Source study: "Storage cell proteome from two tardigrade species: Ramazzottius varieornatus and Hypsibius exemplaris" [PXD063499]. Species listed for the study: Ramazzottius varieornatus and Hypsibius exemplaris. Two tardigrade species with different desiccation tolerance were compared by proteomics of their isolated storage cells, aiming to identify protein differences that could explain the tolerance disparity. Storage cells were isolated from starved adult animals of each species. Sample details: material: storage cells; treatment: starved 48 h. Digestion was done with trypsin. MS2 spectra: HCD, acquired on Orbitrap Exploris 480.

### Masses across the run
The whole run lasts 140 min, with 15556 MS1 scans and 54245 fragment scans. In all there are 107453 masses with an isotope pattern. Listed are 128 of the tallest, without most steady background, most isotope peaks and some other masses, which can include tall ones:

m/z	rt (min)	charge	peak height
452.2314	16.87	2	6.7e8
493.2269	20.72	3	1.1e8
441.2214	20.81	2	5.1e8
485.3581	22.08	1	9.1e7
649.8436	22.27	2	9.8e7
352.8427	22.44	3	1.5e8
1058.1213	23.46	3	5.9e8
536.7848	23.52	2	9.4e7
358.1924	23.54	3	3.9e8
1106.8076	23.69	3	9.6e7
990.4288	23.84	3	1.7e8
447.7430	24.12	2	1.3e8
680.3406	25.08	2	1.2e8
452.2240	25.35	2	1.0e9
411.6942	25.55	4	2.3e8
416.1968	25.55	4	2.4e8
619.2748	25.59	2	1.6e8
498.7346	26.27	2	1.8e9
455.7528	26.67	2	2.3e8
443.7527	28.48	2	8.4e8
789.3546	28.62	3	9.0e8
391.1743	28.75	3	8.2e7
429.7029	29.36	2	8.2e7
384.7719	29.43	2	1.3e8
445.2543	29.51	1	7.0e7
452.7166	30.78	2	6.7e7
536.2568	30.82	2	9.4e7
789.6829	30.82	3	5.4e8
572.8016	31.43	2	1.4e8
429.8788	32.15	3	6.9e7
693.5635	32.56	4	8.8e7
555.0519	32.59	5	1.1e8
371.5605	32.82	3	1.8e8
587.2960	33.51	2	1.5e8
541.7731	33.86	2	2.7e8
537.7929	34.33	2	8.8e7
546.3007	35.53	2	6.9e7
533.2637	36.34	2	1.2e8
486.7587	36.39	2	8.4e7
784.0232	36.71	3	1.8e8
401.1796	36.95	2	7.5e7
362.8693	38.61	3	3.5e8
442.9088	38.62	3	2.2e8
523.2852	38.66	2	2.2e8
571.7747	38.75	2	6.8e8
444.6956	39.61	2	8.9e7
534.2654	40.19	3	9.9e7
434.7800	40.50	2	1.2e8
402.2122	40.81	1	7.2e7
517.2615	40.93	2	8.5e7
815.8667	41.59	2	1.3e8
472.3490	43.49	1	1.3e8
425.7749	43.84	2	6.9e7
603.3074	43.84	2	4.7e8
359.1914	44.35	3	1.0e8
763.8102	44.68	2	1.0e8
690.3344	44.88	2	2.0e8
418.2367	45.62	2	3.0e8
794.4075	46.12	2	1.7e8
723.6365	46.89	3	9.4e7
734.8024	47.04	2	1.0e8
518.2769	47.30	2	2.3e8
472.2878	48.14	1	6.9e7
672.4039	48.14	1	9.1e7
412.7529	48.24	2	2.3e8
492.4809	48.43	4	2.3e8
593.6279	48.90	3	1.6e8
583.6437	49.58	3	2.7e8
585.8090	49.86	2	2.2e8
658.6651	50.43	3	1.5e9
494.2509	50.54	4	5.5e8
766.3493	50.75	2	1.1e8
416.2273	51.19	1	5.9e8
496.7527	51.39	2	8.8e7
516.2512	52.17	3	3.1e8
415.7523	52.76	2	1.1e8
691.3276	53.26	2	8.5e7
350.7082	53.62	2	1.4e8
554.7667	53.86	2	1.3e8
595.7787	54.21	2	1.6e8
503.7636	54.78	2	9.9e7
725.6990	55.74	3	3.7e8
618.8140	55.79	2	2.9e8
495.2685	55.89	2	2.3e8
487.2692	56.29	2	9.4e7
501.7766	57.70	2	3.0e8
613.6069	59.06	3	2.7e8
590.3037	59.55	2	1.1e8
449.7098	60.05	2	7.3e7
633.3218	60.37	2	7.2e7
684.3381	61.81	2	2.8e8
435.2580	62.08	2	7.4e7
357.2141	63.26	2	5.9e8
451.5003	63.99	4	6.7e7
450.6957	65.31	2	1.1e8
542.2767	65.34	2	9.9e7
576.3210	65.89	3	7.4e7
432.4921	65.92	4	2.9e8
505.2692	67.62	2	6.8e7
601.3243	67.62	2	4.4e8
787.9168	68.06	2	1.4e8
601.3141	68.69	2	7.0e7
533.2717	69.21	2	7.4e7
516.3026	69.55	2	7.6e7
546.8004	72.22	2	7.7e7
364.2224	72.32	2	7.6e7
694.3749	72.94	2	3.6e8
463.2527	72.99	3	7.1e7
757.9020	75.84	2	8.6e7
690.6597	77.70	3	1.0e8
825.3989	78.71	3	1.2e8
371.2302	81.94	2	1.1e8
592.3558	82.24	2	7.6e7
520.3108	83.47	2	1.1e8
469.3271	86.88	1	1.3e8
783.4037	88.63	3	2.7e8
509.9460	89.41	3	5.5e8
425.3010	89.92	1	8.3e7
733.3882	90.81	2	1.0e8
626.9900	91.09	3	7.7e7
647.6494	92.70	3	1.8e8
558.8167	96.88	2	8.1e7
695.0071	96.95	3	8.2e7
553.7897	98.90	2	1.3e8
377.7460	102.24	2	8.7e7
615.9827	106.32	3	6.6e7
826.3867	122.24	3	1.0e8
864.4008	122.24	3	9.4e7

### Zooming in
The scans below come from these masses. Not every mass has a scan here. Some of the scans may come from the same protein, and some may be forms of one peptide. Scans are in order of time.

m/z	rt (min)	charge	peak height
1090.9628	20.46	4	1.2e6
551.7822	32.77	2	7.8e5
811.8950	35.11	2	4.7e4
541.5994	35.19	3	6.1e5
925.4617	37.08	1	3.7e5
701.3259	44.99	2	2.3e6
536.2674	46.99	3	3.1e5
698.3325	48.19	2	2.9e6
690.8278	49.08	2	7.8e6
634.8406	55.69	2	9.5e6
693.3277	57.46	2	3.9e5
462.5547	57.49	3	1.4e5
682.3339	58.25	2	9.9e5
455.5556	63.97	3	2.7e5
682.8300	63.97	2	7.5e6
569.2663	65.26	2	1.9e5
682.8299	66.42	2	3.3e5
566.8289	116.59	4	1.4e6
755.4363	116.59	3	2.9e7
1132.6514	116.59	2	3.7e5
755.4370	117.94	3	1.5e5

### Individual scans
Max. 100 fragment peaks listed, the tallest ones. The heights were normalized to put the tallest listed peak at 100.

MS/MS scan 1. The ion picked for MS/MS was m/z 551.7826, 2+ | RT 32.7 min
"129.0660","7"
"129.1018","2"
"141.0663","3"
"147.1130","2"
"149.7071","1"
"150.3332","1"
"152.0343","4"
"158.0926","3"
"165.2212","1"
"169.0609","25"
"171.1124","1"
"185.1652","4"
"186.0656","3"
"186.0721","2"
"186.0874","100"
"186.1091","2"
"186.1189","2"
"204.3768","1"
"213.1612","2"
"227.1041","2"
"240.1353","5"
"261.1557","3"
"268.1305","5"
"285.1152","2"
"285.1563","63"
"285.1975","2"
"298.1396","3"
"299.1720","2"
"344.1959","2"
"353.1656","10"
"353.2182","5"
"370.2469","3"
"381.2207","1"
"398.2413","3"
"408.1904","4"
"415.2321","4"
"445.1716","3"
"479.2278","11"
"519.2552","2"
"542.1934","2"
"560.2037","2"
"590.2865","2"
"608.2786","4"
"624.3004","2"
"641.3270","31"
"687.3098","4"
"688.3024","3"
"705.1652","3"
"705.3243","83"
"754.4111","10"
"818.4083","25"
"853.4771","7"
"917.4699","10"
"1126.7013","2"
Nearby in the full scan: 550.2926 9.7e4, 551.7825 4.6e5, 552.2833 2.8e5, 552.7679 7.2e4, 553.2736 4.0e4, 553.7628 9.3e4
Annotated peaks:
| m/z | ion |
|---|---|
| 129.1018 | y1-H2O |
| 147.1130 | y1 |
| 158.0926 | a2 |
| 169.0609 | b2-NH3 |
| 185.1652 | int. VL-CO |
| 186.0874 | b2 |
| 213.1612 | int. VL |
| 227.1041 | int. PE |
| 261.1557 | y2 |
| 268.1305 | b3-NH3 |
| 285.1563 | b3 |
| 298.1396 | int. PEA |
| 344.1959 | y3-CH4SO |
| 353.1656 | y6^2 |
| 370.2469 | a4 |
| 398.2413 | b4 |
| 408.1904 | y3 |
| 415.2321 | y4-CH4SO |
| 479.2278 | y4 |
| 641.3270 | y6-CH4SO |
| 687.3098 | y6-H2O |
| 688.3024 | y6-NH3 |
| 705.3243 | y6 |
| 754.4111 | y7-CH4SO |
| 818.4083 | y7 |
| 853.4771 | y8-CH4SO |
| 917.4699 | y8 |
Peptide matches:
* GQVLPEAM[+15.9949]NK 99%
Protein: Vitellogenin (RvY_01073-1, A0A1D1UL42)

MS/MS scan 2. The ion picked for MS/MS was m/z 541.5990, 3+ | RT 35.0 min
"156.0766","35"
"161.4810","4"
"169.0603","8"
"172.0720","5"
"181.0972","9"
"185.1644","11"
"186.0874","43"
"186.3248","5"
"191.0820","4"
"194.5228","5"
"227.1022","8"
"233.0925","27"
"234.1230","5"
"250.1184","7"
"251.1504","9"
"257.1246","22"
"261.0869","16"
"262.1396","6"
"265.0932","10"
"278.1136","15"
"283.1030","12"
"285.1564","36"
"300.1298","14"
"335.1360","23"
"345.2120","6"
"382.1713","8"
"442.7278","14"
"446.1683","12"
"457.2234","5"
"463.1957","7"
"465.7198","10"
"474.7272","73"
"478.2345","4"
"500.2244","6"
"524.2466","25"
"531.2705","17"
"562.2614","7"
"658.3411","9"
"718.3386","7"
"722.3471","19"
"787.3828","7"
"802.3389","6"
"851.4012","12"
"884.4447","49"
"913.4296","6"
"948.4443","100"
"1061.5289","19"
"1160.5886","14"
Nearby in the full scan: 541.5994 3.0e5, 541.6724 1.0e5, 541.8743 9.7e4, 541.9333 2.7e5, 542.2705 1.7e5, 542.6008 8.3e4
Annotated peaks:
| m/z | ion |
|---|---|
| 172.0720 | int. NG |
| 186.0874 | int. GQ |
| 227.1022 | int. PE |
| 250.1184 | a2 |
| 261.0869 | b2-NH3 |
| 262.1396 | y2 |
| 278.1136 | b2 |
| 285.1564 | int. GQV |
| 300.1298 | int. NGQ |
| 335.1360 | b3 |
| 442.7278 | y8-CH4SO^2 |
| 446.1683 | b4-NH3 |
| 463.1957 | b4 |
| 465.7198 | y8-H2O^2 |
| 474.7272 | y8^2 |
| 531.2705 | y9^2 |
| 562.2614 | b5 |
| 722.3471 | y6 |
| 851.4012 | y7 |
| 884.4447 | y8-CH4SO |
| 948.4443 | y8 |
| 1061.5289 | y9 |
| 1160.5886 | y10 |
Peptide matches:
* YNGQVLPEAM[+15.9949]NKDK 99%
Protein: Vitellogenin (RvY_01073-1, A0A1D1UL42)

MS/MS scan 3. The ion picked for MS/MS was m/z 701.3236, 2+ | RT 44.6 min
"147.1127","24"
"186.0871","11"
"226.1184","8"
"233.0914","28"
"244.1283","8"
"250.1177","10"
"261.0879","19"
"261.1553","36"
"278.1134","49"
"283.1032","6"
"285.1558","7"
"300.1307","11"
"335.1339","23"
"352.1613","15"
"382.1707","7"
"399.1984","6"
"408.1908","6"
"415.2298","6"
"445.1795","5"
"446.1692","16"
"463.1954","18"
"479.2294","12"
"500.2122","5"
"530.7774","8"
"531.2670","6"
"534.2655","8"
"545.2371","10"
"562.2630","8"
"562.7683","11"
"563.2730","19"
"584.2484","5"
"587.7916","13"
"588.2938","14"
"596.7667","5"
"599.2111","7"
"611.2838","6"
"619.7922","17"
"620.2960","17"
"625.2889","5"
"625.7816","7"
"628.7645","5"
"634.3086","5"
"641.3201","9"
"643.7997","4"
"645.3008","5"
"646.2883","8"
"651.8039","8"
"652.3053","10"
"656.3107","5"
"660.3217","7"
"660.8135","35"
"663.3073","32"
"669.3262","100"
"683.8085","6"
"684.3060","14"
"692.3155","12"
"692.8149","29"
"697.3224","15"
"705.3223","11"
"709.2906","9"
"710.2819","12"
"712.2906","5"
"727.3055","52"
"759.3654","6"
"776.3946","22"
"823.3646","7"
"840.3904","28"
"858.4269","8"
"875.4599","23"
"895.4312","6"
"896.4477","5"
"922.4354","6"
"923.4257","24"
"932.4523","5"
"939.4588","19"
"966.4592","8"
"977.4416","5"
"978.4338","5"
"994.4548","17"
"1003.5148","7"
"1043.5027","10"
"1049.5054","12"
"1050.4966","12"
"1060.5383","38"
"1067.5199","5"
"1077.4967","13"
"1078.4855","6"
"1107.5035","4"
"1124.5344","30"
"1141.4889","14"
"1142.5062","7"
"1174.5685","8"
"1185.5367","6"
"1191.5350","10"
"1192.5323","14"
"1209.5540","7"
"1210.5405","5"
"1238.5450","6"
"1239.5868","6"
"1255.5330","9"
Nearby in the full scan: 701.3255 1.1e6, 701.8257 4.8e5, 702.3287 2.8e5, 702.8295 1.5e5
Compared with scan 2, the neutral mass is about 221.14 Da lighter. Recurring here: that scan's b2, b3, b4 and b5. Moved by the same mass: that scan's y8 to 727.3055 (y6 here), y9 to 840.3904 (y7 here), y10 to 939.4588 (y8 here).
Annotated peaks:
| m/z | ion |
|---|---|
| 147.1127 | y1 |
| 186.0871 | int. GQ |
| 244.1283 | y2-NH3 |
| 250.1177 | a2 |
| 261.0879 | b2-NH3 |
| 261.1553 | y2 |
| 278.1134 | b2 |
| 285.1558 | int. GQV |
| 300.1307 | int. NGQ |
| 335.1339 | b3 |
| 399.1984 | int. NGQV |
| 408.1908 | y3 |
| 415.2298 | y4-CH4SO |
| 445.1795 | b4-H2O |
| 446.1692 | b4-NH3 |
| 463.1954 | b4 |
| 479.2294 | y4 |
| 530.7774 | y10-CH4SO^2 |
| 534.2655 | y9^2 |
| 545.2371 | b5-NH3 |
| 562.2630 | b5 |
| 562.7683 | y10^2 |
| 587.7916 | y11-CH4SO^2 |
| 588.2938 | y11-CH4SO^2 M+1 |
| 611.2838 | y11-NH3^2 |
| 619.7922 | y11^2 |
| 620.2960 | y11^2 M+1 |
| 663.3073 | y6-CH4SO |
| 669.3262 | precursor-CH4SO^2 |
| 692.3155 | precursor-H2O^2 |
| 692.8149 | precursor-NH3^2 |
| 709.2906 | y6-H2O |
| 710.2819 | y6-NH3 |
| 727.3055 | y6 |
| 776.3946 | y7-CH4SO |
| 823.3646 | y7-NH3 |
| 840.3904 | y7 |
| 875.4599 | y8-CH4SO |
| 895.4312 | a8 |
| 922.4354 | y8-NH3 |
| 923.4257 | b8 |
| 939.4588 | y8 |
| 966.4592 | a9 |
| 977.4416 | b9-NH3 |
| 994.4548 | b9 |
| 1003.5148 | y9-CH4SO |
| 1049.5054 | y9-H2O |
| 1050.4966 | y9-NH3 |
| 1060.5383 | y10-CH4SO |
| 1067.5199 | y9 |
| 1077.4967 | b10-CH4SO |
| 1107.5035 | y10-NH3 |
| 1124.5344 | y10 |
| 1141.4889 | b10 |
| 1191.5350 | b11-CH4SO |
| 1192.5323 | b11-CH4SO M+1 |
| 1255.5330 | b11 |
Peptide matches:
* YNGQVLPEAM[+15.9949]NK with a sodium ion in place of a proton (+21.982 Da) (unlocalised) 90%
Protein: Vitellogenin (RvY_01073-1, A0A1D1UL42)

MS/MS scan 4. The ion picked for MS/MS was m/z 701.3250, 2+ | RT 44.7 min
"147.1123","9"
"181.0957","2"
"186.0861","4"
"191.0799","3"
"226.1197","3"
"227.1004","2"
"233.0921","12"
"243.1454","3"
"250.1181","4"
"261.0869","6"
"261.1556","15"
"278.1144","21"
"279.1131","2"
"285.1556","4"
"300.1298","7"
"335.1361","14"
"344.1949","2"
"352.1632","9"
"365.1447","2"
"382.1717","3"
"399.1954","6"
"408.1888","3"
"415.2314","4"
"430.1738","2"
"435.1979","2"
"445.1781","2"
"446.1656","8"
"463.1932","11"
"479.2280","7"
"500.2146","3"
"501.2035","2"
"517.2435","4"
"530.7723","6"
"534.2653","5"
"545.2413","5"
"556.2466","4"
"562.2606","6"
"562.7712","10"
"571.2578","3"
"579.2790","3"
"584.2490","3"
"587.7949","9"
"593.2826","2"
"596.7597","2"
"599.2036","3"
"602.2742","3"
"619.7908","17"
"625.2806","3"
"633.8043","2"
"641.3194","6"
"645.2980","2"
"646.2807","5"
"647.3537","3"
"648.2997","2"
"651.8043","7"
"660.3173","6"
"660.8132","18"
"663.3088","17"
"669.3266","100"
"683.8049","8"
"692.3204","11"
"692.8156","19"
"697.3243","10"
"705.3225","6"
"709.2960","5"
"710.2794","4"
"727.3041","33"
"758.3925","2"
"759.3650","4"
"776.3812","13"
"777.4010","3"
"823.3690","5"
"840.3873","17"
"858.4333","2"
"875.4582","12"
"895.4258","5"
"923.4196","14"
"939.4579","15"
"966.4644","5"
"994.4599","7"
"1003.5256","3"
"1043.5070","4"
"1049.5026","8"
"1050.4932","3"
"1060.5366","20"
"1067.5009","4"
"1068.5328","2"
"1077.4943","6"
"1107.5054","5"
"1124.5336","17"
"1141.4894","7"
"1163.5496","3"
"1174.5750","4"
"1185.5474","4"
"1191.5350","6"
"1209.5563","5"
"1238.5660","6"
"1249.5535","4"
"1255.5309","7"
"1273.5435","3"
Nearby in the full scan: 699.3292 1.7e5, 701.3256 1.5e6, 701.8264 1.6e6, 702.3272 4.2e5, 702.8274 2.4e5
The same precursor as scan 3 and at about the same time. Recurring here: scan 3's y6, y7, y8, y9, y9^2, y10, y10^2 and y11^2.
Annotated peaks:
| m/z | ion |
|---|---|
| 147.1123 | y1 |
| 186.0861 | int. GQ |
| 243.1454 | y2-H2O |
| 250.1181 | a2 |
| 261.0869 | b2-NH3 |
| 261.1556 | y2 |
| 278.1144 | b2 |
| 285.1556 | int. GQV |
| 300.1298 | int. NGQ |
| 335.1361 | b3 |
| 344.1949 | y3-CH4SO |
| 399.1954 | int. NGQV |
| 408.1888 | y3 |
| 415.2314 | y4-CH4SO |
| 435.1979 | a4 |
| 445.1781 | b4-H2O |
| 446.1656 | b4-NH3 |
| 463.1932 | b4 |
| 479.2280 | y4 |
| 530.7723 | y10-CH4SO^2 |
| 534.2653 | y9^2 |
| 545.2413 | b5-NH3 |
| 562.2606 | b5 |
| 562.7712 | y10^2 |
| 587.7949 | y11-CH4SO^2 |
| 619.7908 | y11^2 |
| 663.3088 | y6-CH4SO |
| 669.3266 | precursor-CH4SO^2 |
| 692.3204 | precursor-H2O^2 |
| 692.8156 | precursor-NH3^2 |
| 709.2960 | y6-H2O |
| 710.2794 | y6-NH3 |
| 727.3041 | y6 |
| 823.3690 | y7-NH3 |
| 840.3873 | y7 |
| 875.4582 | y8-CH4SO |
| 895.4258 | a8 |
| 923.4196 | b8 |
| 939.4579 | y8 |
| 966.4644 | a9 |
| 994.4599 | b9 |
| 1049.5026 | y9-H2O |
| 1050.4932 | y9-NH3 |
| 1060.5366 | y10-CH4SO |
| 1067.5009 | y9 |
| 1077.4943 | b10-CH4SO |
| 1107.5054 | y10-NH3 |
| 1124.5336 | y10 |
| 1141.4894 | b10 |
| 1174.5750 | y11-CH4SO |
| 1191.5350 | b11-CH4SO |
| 1238.5660 | y11 |
| 1255.5309 | b11 |
Peptide matches:
* YNGQVLPEAM[+15.9949]NK with a sodium ion in place of a proton (+21.982 Da); the site is not settled 90%
Protein: Vitellogenin (RvY_01073-1, A0A1D1UL42)

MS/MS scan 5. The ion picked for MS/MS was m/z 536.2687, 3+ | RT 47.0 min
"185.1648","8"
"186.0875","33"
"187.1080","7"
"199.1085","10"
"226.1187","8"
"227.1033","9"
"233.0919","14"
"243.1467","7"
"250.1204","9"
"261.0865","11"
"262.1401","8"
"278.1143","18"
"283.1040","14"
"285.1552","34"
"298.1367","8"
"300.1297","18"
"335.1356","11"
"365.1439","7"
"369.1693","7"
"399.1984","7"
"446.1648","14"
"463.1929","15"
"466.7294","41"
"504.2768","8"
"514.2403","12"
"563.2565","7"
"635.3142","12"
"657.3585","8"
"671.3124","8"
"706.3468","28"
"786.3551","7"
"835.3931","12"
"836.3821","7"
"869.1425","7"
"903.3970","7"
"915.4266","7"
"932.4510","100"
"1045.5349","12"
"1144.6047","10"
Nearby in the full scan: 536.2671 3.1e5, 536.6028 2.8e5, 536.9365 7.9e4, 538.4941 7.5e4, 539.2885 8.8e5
Compared with scan 2, this peptide measures about 15.99 Da lighter. Shared peaks include scan 2's b2, b3, b4 and y2. Moved by the same mass, divided by the ion's charge: that scan's y7 to 835.3931, y8 to 932.4510, y8^2 to 466.7294, y9 to 1045.5349, y10 to 1144.6047.
Annotated peaks:
| m/z | ion |
|---|---|
| 186.0875 | int. GQ |
| 187.1080 | y3-NH3^2 |
| 199.1085 | int. PE-CO |
| 227.1033 | int. PE |
| 243.1467 | int. NK |
| 250.1204 | a2 |
| 261.0865 | b2-NH3 |
| 262.1401 | y2 |
| 278.1143 | b2 |
| 285.1552 | int. GQV |
| 300.1297 | int. NGQ |
| 335.1356 | b3 |
| 399.1984 | int. NGQV |
| 446.1648 | b4-NH3 |
| 463.1929 | b4 |
| 466.7294 | y8^2 |
| 504.2768 | y4 |
| 635.3142 | y5 |
| 835.3931 | y7 |
| 915.4266 | y8-NH3 |
| 932.4510 | y8 |
| 1045.5349 | y9 |
| 1144.6047 | y10 |
Peptide matches:
* YNGQVLPEAMNKDK 99%
Protein: Vitellogenin (RvY_01073-1, A0A1D1UL42)

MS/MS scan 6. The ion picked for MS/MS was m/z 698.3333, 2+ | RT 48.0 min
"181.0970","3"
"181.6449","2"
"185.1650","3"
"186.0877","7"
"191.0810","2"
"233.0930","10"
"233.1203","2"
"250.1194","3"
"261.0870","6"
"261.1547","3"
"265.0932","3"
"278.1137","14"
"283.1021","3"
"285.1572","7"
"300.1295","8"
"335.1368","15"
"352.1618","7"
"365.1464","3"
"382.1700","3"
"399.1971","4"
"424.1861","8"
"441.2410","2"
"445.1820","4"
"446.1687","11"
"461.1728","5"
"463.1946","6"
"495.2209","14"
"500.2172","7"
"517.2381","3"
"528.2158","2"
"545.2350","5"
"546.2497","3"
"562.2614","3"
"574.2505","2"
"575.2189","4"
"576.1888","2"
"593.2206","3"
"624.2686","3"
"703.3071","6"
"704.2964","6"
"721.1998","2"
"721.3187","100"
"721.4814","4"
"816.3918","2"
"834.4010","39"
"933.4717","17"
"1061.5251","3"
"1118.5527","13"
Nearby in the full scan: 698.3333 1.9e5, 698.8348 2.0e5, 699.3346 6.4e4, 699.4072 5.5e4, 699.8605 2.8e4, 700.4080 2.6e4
Relative to scan 5, the neutral mass is about 211.13 Da lighter. The peaks in common include scan 5's b2, b3 and b4. Moved by the same mass: scan 5's y5 to 424.1861 (y3 here), y7 to 624.2686 (y5 here), y8 to 721.3187 (y6 here), y9 to 834.4010 (y7 here), y10 to 933.4717 (y8 here).
Annotated peaks:
| m/z | ion |
|---|---|
| 186.0877 | int. GQ |
| 250.1194 | a2 |
| 261.0870 | b2-NH3 |
| 261.1547 | y2 |
| 278.1137 | b2 |
| 285.1572 | int. GQV |
| 300.1295 | int. NGQ |
| 335.1368 | b3 |
| 352.1618 | y6-H2O^2 |
| 399.1971 | int. NGQV |
| 424.1861 | y3 |
| 445.1820 | b4-H2O |
| 446.1687 | b4-NH3 |
| 461.1728 | int. PEAM[+31.9898] |
| 463.1946 | b4 |
| 495.2209 | y4 |
| 545.2350 | b5-NH3 |
| 562.2614 | b5 |
| 624.2686 | y5 |
| 703.3071 | y6-H2O |
| 704.2964 | y6-NH3 |
| 721.3187 | y6 |
| 816.3918 | y7-H2O |
| 834.4010 | y7 |
| 933.4717 | y8 |
| 1061.5251 | y9 |
| 1118.5527 | y10 |
Peptide matches:
* YNGQVLPEAM[+31.9898]NK 90%
Protein: Vitellogenin (RvY_01073-1, A0A1D1UL42)

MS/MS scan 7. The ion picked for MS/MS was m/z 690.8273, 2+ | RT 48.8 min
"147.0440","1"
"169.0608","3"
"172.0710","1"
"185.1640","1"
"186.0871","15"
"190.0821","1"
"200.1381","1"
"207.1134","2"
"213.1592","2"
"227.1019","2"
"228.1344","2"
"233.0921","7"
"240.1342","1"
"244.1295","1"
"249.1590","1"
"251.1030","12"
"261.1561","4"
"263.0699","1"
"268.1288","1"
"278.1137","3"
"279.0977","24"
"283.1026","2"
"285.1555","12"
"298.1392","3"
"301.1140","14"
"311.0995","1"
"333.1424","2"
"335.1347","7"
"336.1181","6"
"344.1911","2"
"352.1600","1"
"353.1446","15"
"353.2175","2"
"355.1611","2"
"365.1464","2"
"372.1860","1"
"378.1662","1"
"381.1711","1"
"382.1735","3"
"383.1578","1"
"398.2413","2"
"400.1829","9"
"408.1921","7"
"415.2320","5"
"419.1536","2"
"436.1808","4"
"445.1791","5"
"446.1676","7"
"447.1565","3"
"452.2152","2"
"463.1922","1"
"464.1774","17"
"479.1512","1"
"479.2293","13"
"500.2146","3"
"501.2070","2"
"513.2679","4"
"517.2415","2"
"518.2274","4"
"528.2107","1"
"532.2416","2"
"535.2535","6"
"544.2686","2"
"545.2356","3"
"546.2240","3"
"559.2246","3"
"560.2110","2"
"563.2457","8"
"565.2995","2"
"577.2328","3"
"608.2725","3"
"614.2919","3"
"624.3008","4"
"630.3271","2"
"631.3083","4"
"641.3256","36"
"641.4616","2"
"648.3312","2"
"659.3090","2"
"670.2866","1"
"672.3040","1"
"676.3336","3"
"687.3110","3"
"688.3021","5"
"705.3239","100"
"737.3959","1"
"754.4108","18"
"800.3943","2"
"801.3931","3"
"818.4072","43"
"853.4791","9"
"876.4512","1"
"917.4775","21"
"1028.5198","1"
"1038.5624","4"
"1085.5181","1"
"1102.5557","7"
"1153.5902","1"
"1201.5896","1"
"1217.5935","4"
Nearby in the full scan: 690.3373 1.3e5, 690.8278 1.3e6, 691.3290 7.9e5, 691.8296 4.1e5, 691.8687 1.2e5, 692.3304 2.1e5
Compared with scan 3, the neutral mass is about 20.99 Da lighter. Recurring here: that scan's y2, y3 and y4.
Annotated peaks:
| m/z | ion |
|---|---|
| 185.1640 | int. VL-CO |
| 186.0871 | int. GQ |
| 200.1381 | int. QV-CO |
| 213.1592 | int. VL |
| 227.1019 | int. PE |
| 228.1344 | int. QV |
| 244.1295 | y2-NH3 |
| 251.1030 | a2 |
| 261.1561 | y2 |
| 279.0977 | b2 |
| 285.1555 | int. GQV |
| 298.1392 | int. PEA |
| 301.1140 | int. N[+0.9840]GQ |
| 336.1181 | b3 |
| 344.1911 | y3-CH4SO |
| 398.2413 | int. GQVL |
| 400.1829 | int. N[+0.9840]GQV |
| 408.1921 | y3 |
| 415.2320 | y4-CH4SO |
| 436.1808 | a4 |
| 445.1791 | int. PEAM[+15.9949] |
| 446.1676 | b4-H2O |
| 447.1565 | b4-NH3 |
| 464.1774 | b4 |
| 479.2293 | y4 |
| 535.2535 | a5 |
| 545.2356 | b5-H2O |
| 546.2240 | b5-NH3 |
| 563.2457 | b5 |
| 608.2725 | y5 |
| 641.3256 | y6-CH4SO |
| 648.3312 | a6 |
| 659.3090 | b6-NH3 |
| 676.3336 | b6 |
| 687.3110 | y6-H2O |
| 688.3021 | y6-NH3 |
| 705.3239 | y6 |
| 754.4108 | y7-CH4SO |
| 800.3943 | y7-H2O |
| 818.4072 | y7 |
| 853.4791 | y8-CH4SO |
| 917.4775 | y8 |
| 1038.5624 | y10-CH4SO |
| 1102.5557 | y10 |
| 1153.5902 | y11-CH4SO |
| 1217.5935 | y11 |
Peptide matches:
* YN[+0.9840]GQVLPEAM[+15.9949]NK 99%
Protein: Vitellogenin (RvY_01073-1, A0A1D1UL42)

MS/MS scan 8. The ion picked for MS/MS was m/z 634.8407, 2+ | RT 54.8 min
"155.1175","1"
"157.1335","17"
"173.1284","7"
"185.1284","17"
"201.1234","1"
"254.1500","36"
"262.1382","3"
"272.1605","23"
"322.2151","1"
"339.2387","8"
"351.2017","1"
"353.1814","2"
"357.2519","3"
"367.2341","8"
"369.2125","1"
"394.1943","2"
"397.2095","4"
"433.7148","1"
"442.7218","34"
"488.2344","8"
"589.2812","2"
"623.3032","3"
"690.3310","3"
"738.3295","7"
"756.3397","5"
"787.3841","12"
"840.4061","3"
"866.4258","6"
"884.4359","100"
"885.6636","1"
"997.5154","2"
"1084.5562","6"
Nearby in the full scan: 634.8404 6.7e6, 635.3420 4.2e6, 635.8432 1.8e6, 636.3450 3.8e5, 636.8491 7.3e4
Annotated peaks:
| m/z | ion |
|---|---|
| 157.1335 | a2 |
| 173.1284 | int. LS-CO |
| 185.1284 | b2 |
| 201.1234 | int. LS |
| 254.1500 | b3-H2O |
| 262.1382 | y2 |
| 272.1605 | b3 |
| 367.2341 | b4-H2O |
| 394.1943 | y7^2 |
| 397.2095 | int. PPTT |
| 433.7148 | y8-H2O^2 |
| 442.7218 | y8^2 |
| 488.2344 | y4 |
| 589.2812 | y5 |
| 623.3032 | int. PPTTPE |
| 690.3310 | y6 |
| 787.3841 | y7 |
| 866.4258 | y8-H2O |
| 884.4359 | y8 |
| 997.5154 | y9 |
| 1084.5562 | y10 |
Peptide matches:
* ALSIPPTTPEDK 99%
Protein: Vitellogenin (RvY_01073-1, A0A1D1UL42)

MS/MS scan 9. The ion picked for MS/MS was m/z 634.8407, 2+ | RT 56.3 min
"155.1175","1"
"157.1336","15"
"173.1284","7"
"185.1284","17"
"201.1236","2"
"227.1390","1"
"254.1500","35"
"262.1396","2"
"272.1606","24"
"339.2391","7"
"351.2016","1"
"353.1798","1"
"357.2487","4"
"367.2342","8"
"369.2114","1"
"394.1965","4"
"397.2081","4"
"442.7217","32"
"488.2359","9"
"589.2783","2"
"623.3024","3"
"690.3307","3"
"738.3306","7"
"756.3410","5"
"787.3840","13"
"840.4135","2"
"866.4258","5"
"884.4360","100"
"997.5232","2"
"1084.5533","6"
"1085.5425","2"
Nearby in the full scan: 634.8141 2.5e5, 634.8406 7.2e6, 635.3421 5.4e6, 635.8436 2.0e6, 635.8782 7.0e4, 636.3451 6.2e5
The same precursor as scan 8, but 2 min later. Recurring here: scan 8's y5, y6, y7, y7^2, y8, y8^2, y9 and y10.
Annotated peaks:
| m/z | ion |
|---|---|
| 157.1336 | a2 |
| 173.1284 | int. LS-CO |
| 185.1284 | b2 |
| 201.1236 | int. LS |
| 254.1500 | b3-H2O |
| 262.1396 | y2 |
| 272.1606 | b3 |
| 367.2342 | b4-H2O |
| 394.1965 | y7^2 |
| 397.2081 | int. PPTT |
| 442.7217 | y8^2 |
| 488.2359 | y4 |
| 589.2783 | y5 |
| 623.3024 | int. PPTTPE |
| 690.3307 | y6 |
| 787.3840 | y7 |
| 866.4258 | y8-H2O |
| 884.4360 | y8 |
| 997.5232 | y9 |
| 1084.5533 | y10 |
Peptide matches:
* ALSIPPTTPEDK 99%
Protein: Vitellogenin (RvY_01073-1, A0A1D1UL42)

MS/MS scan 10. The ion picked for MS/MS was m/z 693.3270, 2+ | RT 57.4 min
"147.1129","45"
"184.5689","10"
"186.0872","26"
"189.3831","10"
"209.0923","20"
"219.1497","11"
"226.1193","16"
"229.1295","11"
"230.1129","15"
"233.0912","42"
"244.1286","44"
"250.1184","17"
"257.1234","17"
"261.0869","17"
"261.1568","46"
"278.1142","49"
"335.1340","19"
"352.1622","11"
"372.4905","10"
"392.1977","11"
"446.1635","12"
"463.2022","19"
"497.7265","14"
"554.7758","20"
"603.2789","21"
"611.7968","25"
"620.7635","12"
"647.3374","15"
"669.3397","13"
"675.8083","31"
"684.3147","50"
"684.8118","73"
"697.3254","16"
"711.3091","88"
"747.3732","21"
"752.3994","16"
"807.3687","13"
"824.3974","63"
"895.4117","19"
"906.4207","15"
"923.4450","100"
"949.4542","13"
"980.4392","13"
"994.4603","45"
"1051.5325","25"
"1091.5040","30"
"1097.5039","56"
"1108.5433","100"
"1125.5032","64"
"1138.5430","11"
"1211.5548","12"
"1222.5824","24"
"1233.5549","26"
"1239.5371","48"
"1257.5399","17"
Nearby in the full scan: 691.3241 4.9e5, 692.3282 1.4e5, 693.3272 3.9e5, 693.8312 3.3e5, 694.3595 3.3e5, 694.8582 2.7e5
Against scan 3, the neutral mass is about 15.99 Da lighter. Recurring here: that scan's b2, b3, b4, b9, y1 and y2. Moved by the same mass: scan 3's b10 to 1125.5032, b11 to 1239.5371, y3 to 392.1977, y6 to 711.3091, y7 to 824.3974.
Annotated peaks:
| m/z | ion |
|---|---|
| 147.1129 | y1 |
| 186.0872 | int. GQ |
| 244.1286 | y2-NH3 |
| 250.1184 | a2 |
| 261.0869 | b2-NH3 |
| 261.1568 | y2 |
| 278.1142 | b2 |
| 335.1340 | b3 |
| 392.1977 | y3 |
| 446.1635 | b4-NH3 |
| 463.2022 | b4 |
| 554.7758 | y10^2 |
| 603.2789 | y11-NH3^2 |
| 611.7968 | y11^2 |
| 684.3147 | precursor-H2O^2 |
| 684.8118 | precursor-NH3^2 |
| 711.3091 | y6 |
| 807.3687 | y7-NH3 |
| 824.3974 | y7 |
| 906.4207 | y8-NH3 |
| 994.4603 | b9 |
| 1051.5325 | y9 |
| 1091.5040 | y10-NH3 |
| 1097.5039 | a10 |
| 1108.5433 | y10 |
| 1125.5032 | b10 |
| 1211.5548 | a11 |
| 1222.5824 | y11 |
| 1239.5371 | b11 |
Peptide matches:
* YNGQVLPEAMNK with a sodium ion in place of a proton (+21.982 Da) (unlocalised) 90%
Protein: Vitellogenin (RvY_01073-1, A0A1D1UL42)

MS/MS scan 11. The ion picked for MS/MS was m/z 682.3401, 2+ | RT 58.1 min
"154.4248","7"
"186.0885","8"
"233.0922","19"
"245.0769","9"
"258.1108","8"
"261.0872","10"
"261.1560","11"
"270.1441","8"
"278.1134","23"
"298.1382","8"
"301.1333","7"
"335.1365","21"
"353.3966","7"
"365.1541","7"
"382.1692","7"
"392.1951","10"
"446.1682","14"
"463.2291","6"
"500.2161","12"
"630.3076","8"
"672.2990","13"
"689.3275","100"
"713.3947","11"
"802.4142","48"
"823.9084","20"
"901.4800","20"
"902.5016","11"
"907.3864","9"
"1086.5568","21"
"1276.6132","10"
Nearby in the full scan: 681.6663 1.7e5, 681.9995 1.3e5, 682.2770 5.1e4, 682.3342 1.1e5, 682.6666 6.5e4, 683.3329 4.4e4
Relative to scan 10, this peptide measures about 21.97 Da lighter. Shared peaks include that scan's b2, b3, y2 and y3. Shifted by that mass: that scan's y6 to 689.3275, y7 to 802.4142, y10 to 1086.5568.
Annotated peaks:
| m/z | ion |
|---|---|
| 186.0885 | int. GQ |
| 261.0872 | b2-NH3 |
| 261.1560 | y2 |
| 278.1134 | b2 |
| 298.1382 | int. PEA |
| 335.1365 | b3 |
| 392.1951 | y3 |
| 446.1682 | b4-NH3 |
| 463.2291 | y4 |
| 672.2990 | y6-NH3 |
| 689.3275 | y6 |
| 802.4142 | y7 |
| 901.4800 | y8 |
| 1086.5568 | y10 |
Peptide matches:
* YNGQVLPEAMNK 99%
Protein: Vitellogenin (RvY_01073-1, A0A1D1UL42)

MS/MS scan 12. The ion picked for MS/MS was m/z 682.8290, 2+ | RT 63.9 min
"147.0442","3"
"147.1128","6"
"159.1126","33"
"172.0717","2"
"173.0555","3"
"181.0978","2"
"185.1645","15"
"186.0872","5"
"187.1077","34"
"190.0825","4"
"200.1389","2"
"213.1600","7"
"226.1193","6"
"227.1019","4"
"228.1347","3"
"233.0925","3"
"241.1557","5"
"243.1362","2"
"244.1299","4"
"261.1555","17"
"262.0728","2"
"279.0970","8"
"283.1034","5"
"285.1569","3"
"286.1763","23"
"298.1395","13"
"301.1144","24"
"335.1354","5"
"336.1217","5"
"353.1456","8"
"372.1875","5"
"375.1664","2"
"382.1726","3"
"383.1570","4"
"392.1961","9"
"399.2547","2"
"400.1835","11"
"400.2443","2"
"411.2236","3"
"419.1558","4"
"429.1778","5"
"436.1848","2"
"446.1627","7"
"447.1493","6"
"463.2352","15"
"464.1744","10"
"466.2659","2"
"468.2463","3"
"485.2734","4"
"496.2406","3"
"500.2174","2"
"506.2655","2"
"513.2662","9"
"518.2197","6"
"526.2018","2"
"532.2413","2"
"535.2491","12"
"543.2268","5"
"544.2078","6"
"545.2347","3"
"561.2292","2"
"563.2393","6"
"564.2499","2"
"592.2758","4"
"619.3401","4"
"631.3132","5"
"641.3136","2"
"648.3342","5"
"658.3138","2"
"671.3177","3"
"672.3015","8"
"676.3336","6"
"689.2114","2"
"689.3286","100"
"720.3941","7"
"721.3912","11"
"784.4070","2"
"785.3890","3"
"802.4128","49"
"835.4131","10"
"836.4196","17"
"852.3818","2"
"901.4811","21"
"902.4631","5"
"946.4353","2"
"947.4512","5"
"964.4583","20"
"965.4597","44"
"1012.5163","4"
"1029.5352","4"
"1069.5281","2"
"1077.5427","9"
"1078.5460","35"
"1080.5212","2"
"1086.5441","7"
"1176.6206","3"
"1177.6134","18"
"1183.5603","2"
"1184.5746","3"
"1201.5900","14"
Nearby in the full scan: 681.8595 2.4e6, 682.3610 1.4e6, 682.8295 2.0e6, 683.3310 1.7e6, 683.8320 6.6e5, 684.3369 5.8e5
Relative to scan 11, this peptide measures about 0.98 Da heavier. Shared peaks include that scan's y2, y3, y4, y6, y7 and y8. Shifted by that mass: that scan's b2 to 279.0970, b3 to 336.1217.
Annotated peaks:
| m/z | ion |
|---|---|
| 147.1128 | y1 |
| 244.1299 | y2-NH3 |
| 261.1555 | y2 |
| 262.0728 | b2-NH3 |
| 279.0970 | b2 |
| 285.1569 | int. GQV |
| 298.1395 | int. PEA |
| 301.1144 | int. N[+0.9840]GQ |
| 336.1217 | b3 |
| 375.1664 | y3-NH3 |
| 392.1961 | y3 |
| 400.1835 | int. N[+0.9840]GQV |
| 411.2236 | int. LPEA |
| 429.1778 | int. PEAM |
| 436.1848 | a4 |
| 446.1627 | b4-H2O |
| 447.1493 | b4-NH3 |
| 463.2352 | y4 |
| 464.1744 | b4 |
| 506.2655 | y9-H2O^2 |
| 535.2491 | a5 |
| 543.2268 | int. PEAMN |
| 545.2347 | b5-H2O |
| 563.2393 | b5 |
| 592.2758 | y5 |
| 648.3342 | a6 |
| 658.3138 | b6-H2O |
| 671.3177 | y6-H2O |
| 672.3015 | y6-NH3 |
| 676.3336 | b6 |
| 689.3286 | y6 |
| 784.4070 | y7-H2O |
| 785.3890 | y7-NH3 |
| 802.4128 | y7 |
| 901.4811 | y8 |
| 1012.5163 | y9-NH3 |
| 1029.5352 | y9 |
| 1069.5281 | y10-NH3 |
| 1201.5900 | y11 |
Peptide matches:
* YN[+0.9840]GQVLPEAMNK 99%
Protein: Vitellogenin (RvY_01073-1, A0A1D1UL42)

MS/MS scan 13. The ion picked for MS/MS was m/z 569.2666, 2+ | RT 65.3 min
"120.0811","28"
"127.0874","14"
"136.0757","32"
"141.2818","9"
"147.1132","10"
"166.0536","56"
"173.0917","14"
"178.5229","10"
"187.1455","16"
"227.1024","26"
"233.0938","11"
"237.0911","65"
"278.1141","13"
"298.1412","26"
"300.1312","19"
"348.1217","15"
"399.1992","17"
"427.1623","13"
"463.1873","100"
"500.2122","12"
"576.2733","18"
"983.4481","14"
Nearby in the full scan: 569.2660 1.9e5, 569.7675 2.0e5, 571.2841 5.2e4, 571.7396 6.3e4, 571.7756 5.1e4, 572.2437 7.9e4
Against scan 2, the neutral mass is about 485.26 Da lighter. Shared peaks include that scan's b2. Shifted by that mass: that scan's y6 to 237.0911 (y2 here), y9 to 576.2733 (y5 here).
Annotated peaks:
| m/z | ion |
|---|---|
| 136.0757 | Imm-Y |
| 166.0536 | y1 |
| 173.0917 | y2-CH4SO |
| 227.1024 | int. PE |
| 237.0911 | y2 |
| 278.1141 | b2 |
| 298.1412 | int. PEA |
| 300.1312 | int. NGQ |
| 348.1217 | y3-H2O |
| 399.1992 | int. NGQV |
| 576.2733 | y5 |
Peptide matches:
* YNGQVLPEAM[+15.9949] 99%
Protein: Vitellogenin (RvY_01073-1, A0A1D1UL42)

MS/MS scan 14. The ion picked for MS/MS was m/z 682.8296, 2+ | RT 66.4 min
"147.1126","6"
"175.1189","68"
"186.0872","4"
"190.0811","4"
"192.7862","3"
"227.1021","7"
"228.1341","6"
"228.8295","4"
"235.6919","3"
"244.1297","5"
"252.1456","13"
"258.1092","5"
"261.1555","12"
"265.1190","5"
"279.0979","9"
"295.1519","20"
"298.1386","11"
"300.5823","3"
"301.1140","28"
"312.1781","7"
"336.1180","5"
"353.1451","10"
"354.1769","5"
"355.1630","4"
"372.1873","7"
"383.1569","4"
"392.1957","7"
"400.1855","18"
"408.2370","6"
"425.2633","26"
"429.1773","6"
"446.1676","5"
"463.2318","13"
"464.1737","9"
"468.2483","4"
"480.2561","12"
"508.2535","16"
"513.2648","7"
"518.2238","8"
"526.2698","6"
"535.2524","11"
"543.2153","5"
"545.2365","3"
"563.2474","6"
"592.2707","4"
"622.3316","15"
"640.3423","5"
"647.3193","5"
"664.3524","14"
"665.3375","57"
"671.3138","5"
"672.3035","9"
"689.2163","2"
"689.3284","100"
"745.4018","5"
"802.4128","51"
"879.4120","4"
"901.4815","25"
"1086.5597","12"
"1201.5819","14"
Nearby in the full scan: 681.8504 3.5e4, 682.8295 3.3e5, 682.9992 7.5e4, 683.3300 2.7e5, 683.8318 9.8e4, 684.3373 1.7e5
Same precursor as scan 12, but 3 min later. Shared peaks include that scan's y2, y3, y4, y5, y6, y7, y8 and y11.
Annotated peaks:
| m/z | ion |
|---|---|
| 147.1126 | y1 |
| 244.1297 | y2-NH3 |
| 261.1555 | y2 |
| 279.0979 | b2 |
| 298.1386 | int. PEA |
| 301.1140 | int. N[+0.9840]GQ |
| 336.1180 | b3 |
| 392.1957 | y3 |
| 400.1855 | int. N[+0.9840]GQV |
| 429.1773 | int. PEAM |
| 446.1676 | b4-H2O |
| 463.2318 | y4 |
| 464.1737 | b4 |
| 535.2524 | a5 |
| 545.2365 | b5-H2O |
| 563.2474 | b5 |
| 592.2707 | y5 |
| 671.3138 | y6-H2O |
| 672.3035 | y6-NH3 |
| 689.3284 | y6 |
| 802.4128 | y7 |
| 901.4815 | y8 |
| 1086.5597 | y10 |
| 1201.5819 | y11 |
Peptide matches:
* YN[+0.9840]GQVLPEAMNK 99%
Protein: Vitellogenin (RvY_01073-1, A0A1D1UL42)

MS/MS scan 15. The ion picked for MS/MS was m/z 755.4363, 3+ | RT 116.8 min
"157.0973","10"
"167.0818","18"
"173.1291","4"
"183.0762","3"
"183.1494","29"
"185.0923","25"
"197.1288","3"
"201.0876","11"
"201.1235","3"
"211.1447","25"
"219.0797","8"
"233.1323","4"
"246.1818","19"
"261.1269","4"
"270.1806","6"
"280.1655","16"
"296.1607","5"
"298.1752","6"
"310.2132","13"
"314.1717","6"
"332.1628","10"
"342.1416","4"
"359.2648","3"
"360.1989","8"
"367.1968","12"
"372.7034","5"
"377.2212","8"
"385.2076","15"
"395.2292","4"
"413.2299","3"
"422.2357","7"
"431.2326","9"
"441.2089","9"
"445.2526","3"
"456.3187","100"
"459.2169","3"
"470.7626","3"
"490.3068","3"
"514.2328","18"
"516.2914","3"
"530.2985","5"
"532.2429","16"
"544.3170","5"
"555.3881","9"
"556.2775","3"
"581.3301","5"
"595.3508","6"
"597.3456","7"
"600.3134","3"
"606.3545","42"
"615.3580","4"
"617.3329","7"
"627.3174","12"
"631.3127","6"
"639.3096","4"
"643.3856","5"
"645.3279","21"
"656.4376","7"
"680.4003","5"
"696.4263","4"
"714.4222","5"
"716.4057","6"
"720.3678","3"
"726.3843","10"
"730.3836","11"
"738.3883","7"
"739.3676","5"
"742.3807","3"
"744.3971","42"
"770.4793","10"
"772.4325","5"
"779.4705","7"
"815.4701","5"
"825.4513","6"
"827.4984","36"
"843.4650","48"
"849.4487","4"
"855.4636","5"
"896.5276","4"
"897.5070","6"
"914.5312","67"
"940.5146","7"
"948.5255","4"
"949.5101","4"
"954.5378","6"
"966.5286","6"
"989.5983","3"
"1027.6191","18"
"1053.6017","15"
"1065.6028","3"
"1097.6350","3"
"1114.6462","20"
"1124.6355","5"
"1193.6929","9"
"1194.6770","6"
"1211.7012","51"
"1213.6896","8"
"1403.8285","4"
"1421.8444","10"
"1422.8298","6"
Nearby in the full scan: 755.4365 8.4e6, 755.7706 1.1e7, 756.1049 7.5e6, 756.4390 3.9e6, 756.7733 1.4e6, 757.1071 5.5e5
Annotated peaks:
| m/z | ion |
|---|---|
| 157.0973 | int. PS-CO |
| 167.0818 | int. PS-H2O |
| 173.1291 | int. SI-CO |
| 183.0762 | b2-H2O |
| 183.1494 | int. PL-CO |
| 185.0923 | int. PS |
| 197.1288 | int. VP |
| 201.0876 | b2 |
| 201.1235 | int. SI |
| 211.1447 | int. PL |
| 219.0797 | int. AM[+15.9949] |
| 233.1323 | int. M[+15.9949]I-CO |
| 246.1818 | y2 |
| 261.1269 | int. M[+15.9949]I |
| 280.1655 | int. LPS-H2O |
| 296.1607 | b3-H2O |
| 298.1752 | int. LPS |
| 310.2132 | int. VPL |
| 314.1717 | b3 |
| 332.1628 | int. LAM[+15.9949] |
| 359.2648 | y3 |
| 367.1968 | b4-H2O |
| 385.2076 | b4 |
| 395.2292 | int. PLPS |
| 431.2326 | int. AM[+15.9949]IV |
| 456.3187 | y4 |
| 514.2328 | b5-H2O |
| 532.2429 | b5 |
| 555.3881 | y5 |
| 556.2775 | int. PSISGN |
| 581.3301 | b6-CH4SO |
| 597.3456 | y12-H2O^2 |
| 606.3545 | y12^2 |
| 617.3329 | a6 |
| 627.3174 | b6-H2O |
| 645.3279 | b6 |
| 656.4376 | y6 |
| 680.4003 | b7-CH4SO |
| 716.4057 | a7 |
| 726.3843 | b7-H2O |
| 744.3971 | b7 |
| 770.4793 | y7 |
| 779.4705 | b8-CH4SO |
| 815.4701 | a8 |
| 825.4513 | b8-H2O |
| 827.4984 | y8 |
| 843.4650 | b8 |
| 896.5276 | y9-H2O |
| 897.5070 | y9-NH3 |
| 914.5312 | y9 |
| 940.5146 | b9 |
| 989.5983 | b10-CH4SO |
| 1027.6191 | y10 |
| 1053.6017 | b10 |
| 1114.6462 | y11 |
| 1193.6929 | y12-H2O |
| 1194.6770 | y12-NH3 |
| 1211.7012 | y12 |
| 1403.8285 | y14-H2O |
| 1421.8444 | y14 |
Peptide matches:
* EALAM[+15.9949]IVVPLPSISGNTVPIVK 99%
Protein: Vitellogenin (RvY_01073-1, A0A1D1UL42)

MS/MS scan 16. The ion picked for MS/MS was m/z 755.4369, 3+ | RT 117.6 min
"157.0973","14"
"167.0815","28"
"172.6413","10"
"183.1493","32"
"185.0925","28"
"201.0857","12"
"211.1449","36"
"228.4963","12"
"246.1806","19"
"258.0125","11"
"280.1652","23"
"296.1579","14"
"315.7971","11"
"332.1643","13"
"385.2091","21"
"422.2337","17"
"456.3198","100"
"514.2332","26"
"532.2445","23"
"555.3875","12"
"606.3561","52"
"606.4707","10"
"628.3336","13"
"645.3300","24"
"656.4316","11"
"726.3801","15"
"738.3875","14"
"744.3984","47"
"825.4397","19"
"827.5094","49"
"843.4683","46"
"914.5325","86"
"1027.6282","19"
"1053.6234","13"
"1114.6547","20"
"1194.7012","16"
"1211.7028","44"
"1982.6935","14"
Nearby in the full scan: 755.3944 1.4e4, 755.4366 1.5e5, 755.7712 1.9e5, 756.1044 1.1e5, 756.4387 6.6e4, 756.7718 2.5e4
The same precursor as scan 15. Shared peaks include scan 15's y2, y4, y5, y6, y9, y11, y12 and y12^2.
Annotated peaks:
| m/z | ion |
|---|---|
| 157.0973 | int. PS-CO |
| 167.0815 | int. PS-H2O |
| 183.1493 | int. PL-CO |
| 185.0925 | int. PS |
| 201.0857 | b2 |
| 211.1449 | int. PL |
| 246.1806 | y2 |
| 296.1579 | b3-H2O |
| 332.1643 | int. LAM[+15.9949] |
| 385.2091 | b4 |
| 456.3198 | y4 |
| 514.2332 | b5-H2O |
| 532.2445 | b5 |
| 555.3875 | y5 |
| 606.3561 | y12^2 |
| 645.3300 | b6 |
| 656.4316 | y6 |
| 744.3984 | b7 |
| 843.4683 | b8 |
| 914.5325 | y9 |
| 1114.6547 | y11 |
| 1211.7028 | y12 |
Peptide matches:
* EALAM[+15.9949]IVVPLPSISGNTVPIVK 99%
Protein: Vitellogenin (RvY_01073-1, A0A1D1UL42)

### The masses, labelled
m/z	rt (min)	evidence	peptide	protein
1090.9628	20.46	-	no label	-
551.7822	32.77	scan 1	GQVLPEAM[+15.9949]NK	Vitellogenin (A0A1D1UL42)
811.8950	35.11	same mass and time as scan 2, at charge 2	YNGQVLPEAM[+15.9949]NKDK	Vitellogenin (A0A1D1UL42)
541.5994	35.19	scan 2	YNGQVLPEAM[+15.9949]NKDK	Vitellogenin (A0A1D1UL42)
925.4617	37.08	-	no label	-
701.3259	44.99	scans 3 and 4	YNGQVLPEAM[+15.9949]NK plus a sodium ion in place of a proton (+21.982 Da), site not determined	Vitellogenin (A0A1D1UL42)
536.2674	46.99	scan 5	YNGQVLPEAMNKDK	Vitellogenin (A0A1D1UL42)
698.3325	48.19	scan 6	YNGQVLPEAM[+31.9898]NK	Vitellogenin (A0A1D1UL42)
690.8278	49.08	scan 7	YN[+0.9840]GQVLPEAM[+15.9949]NK	Vitellogenin (A0A1D1UL42)
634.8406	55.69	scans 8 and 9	ALSIPPTTPEDK	Vitellogenin (A0A1D1UL42)
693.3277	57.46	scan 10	YNGQVLPEAMNK plus a sodium ion in place of a proton (+21.982 Da), site not determined	Vitellogenin (A0A1D1UL42)
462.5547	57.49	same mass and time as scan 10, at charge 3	YNGQVLPEAMNK with a sodium ion in place of a proton (+21.982 Da) (unlocalised)	Vitellogenin (A0A1D1UL42)
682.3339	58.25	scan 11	YNGQVLPEAMNK	Vitellogenin (A0A1D1UL42)
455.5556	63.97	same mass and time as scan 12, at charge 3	YN[+0.9840]GQVLPEAMNK	Vitellogenin (A0A1D1UL42)
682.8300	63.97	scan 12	YN[+0.9840]GQVLPEAMNK	Vitellogenin (A0A1D1UL42)
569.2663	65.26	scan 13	YNGQVLPEAM[+15.9949]	Vitellogenin (A0A1D1UL42)
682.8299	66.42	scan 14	YN[+0.9840]GQVLPEAMNK	Vitellogenin (A0A1D1UL42)
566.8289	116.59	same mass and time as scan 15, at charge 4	EALAM[+15.9949]IVVPLPSISGNTVPIVK	Vitellogenin (A0A1D1UL42)
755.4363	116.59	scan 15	EALAM[+15.9949]IVVPLPSISGNTVPIVK	Vitellogenin (A0A1D1UL42)
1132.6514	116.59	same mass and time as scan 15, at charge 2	EALAM[+15.9949]IVVPLPSISGNTVPIVK	Vitellogenin (A0A1D1UL42)
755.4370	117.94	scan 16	EALAM[+15.9949]IVVPLPSISGNTVPIVK	Vitellogenin (A0A1D1UL42)

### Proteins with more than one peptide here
- Scans 1, 2, 3, 4, 5, 6, 7, 8, 9, 10, 11, 12, 13, 14, 15 and 16: 6 peptides of Vitellogenin (RvY_01073-1, A0A1D1UL42). These scans cover residues 1652-1699 of its 1785 residues.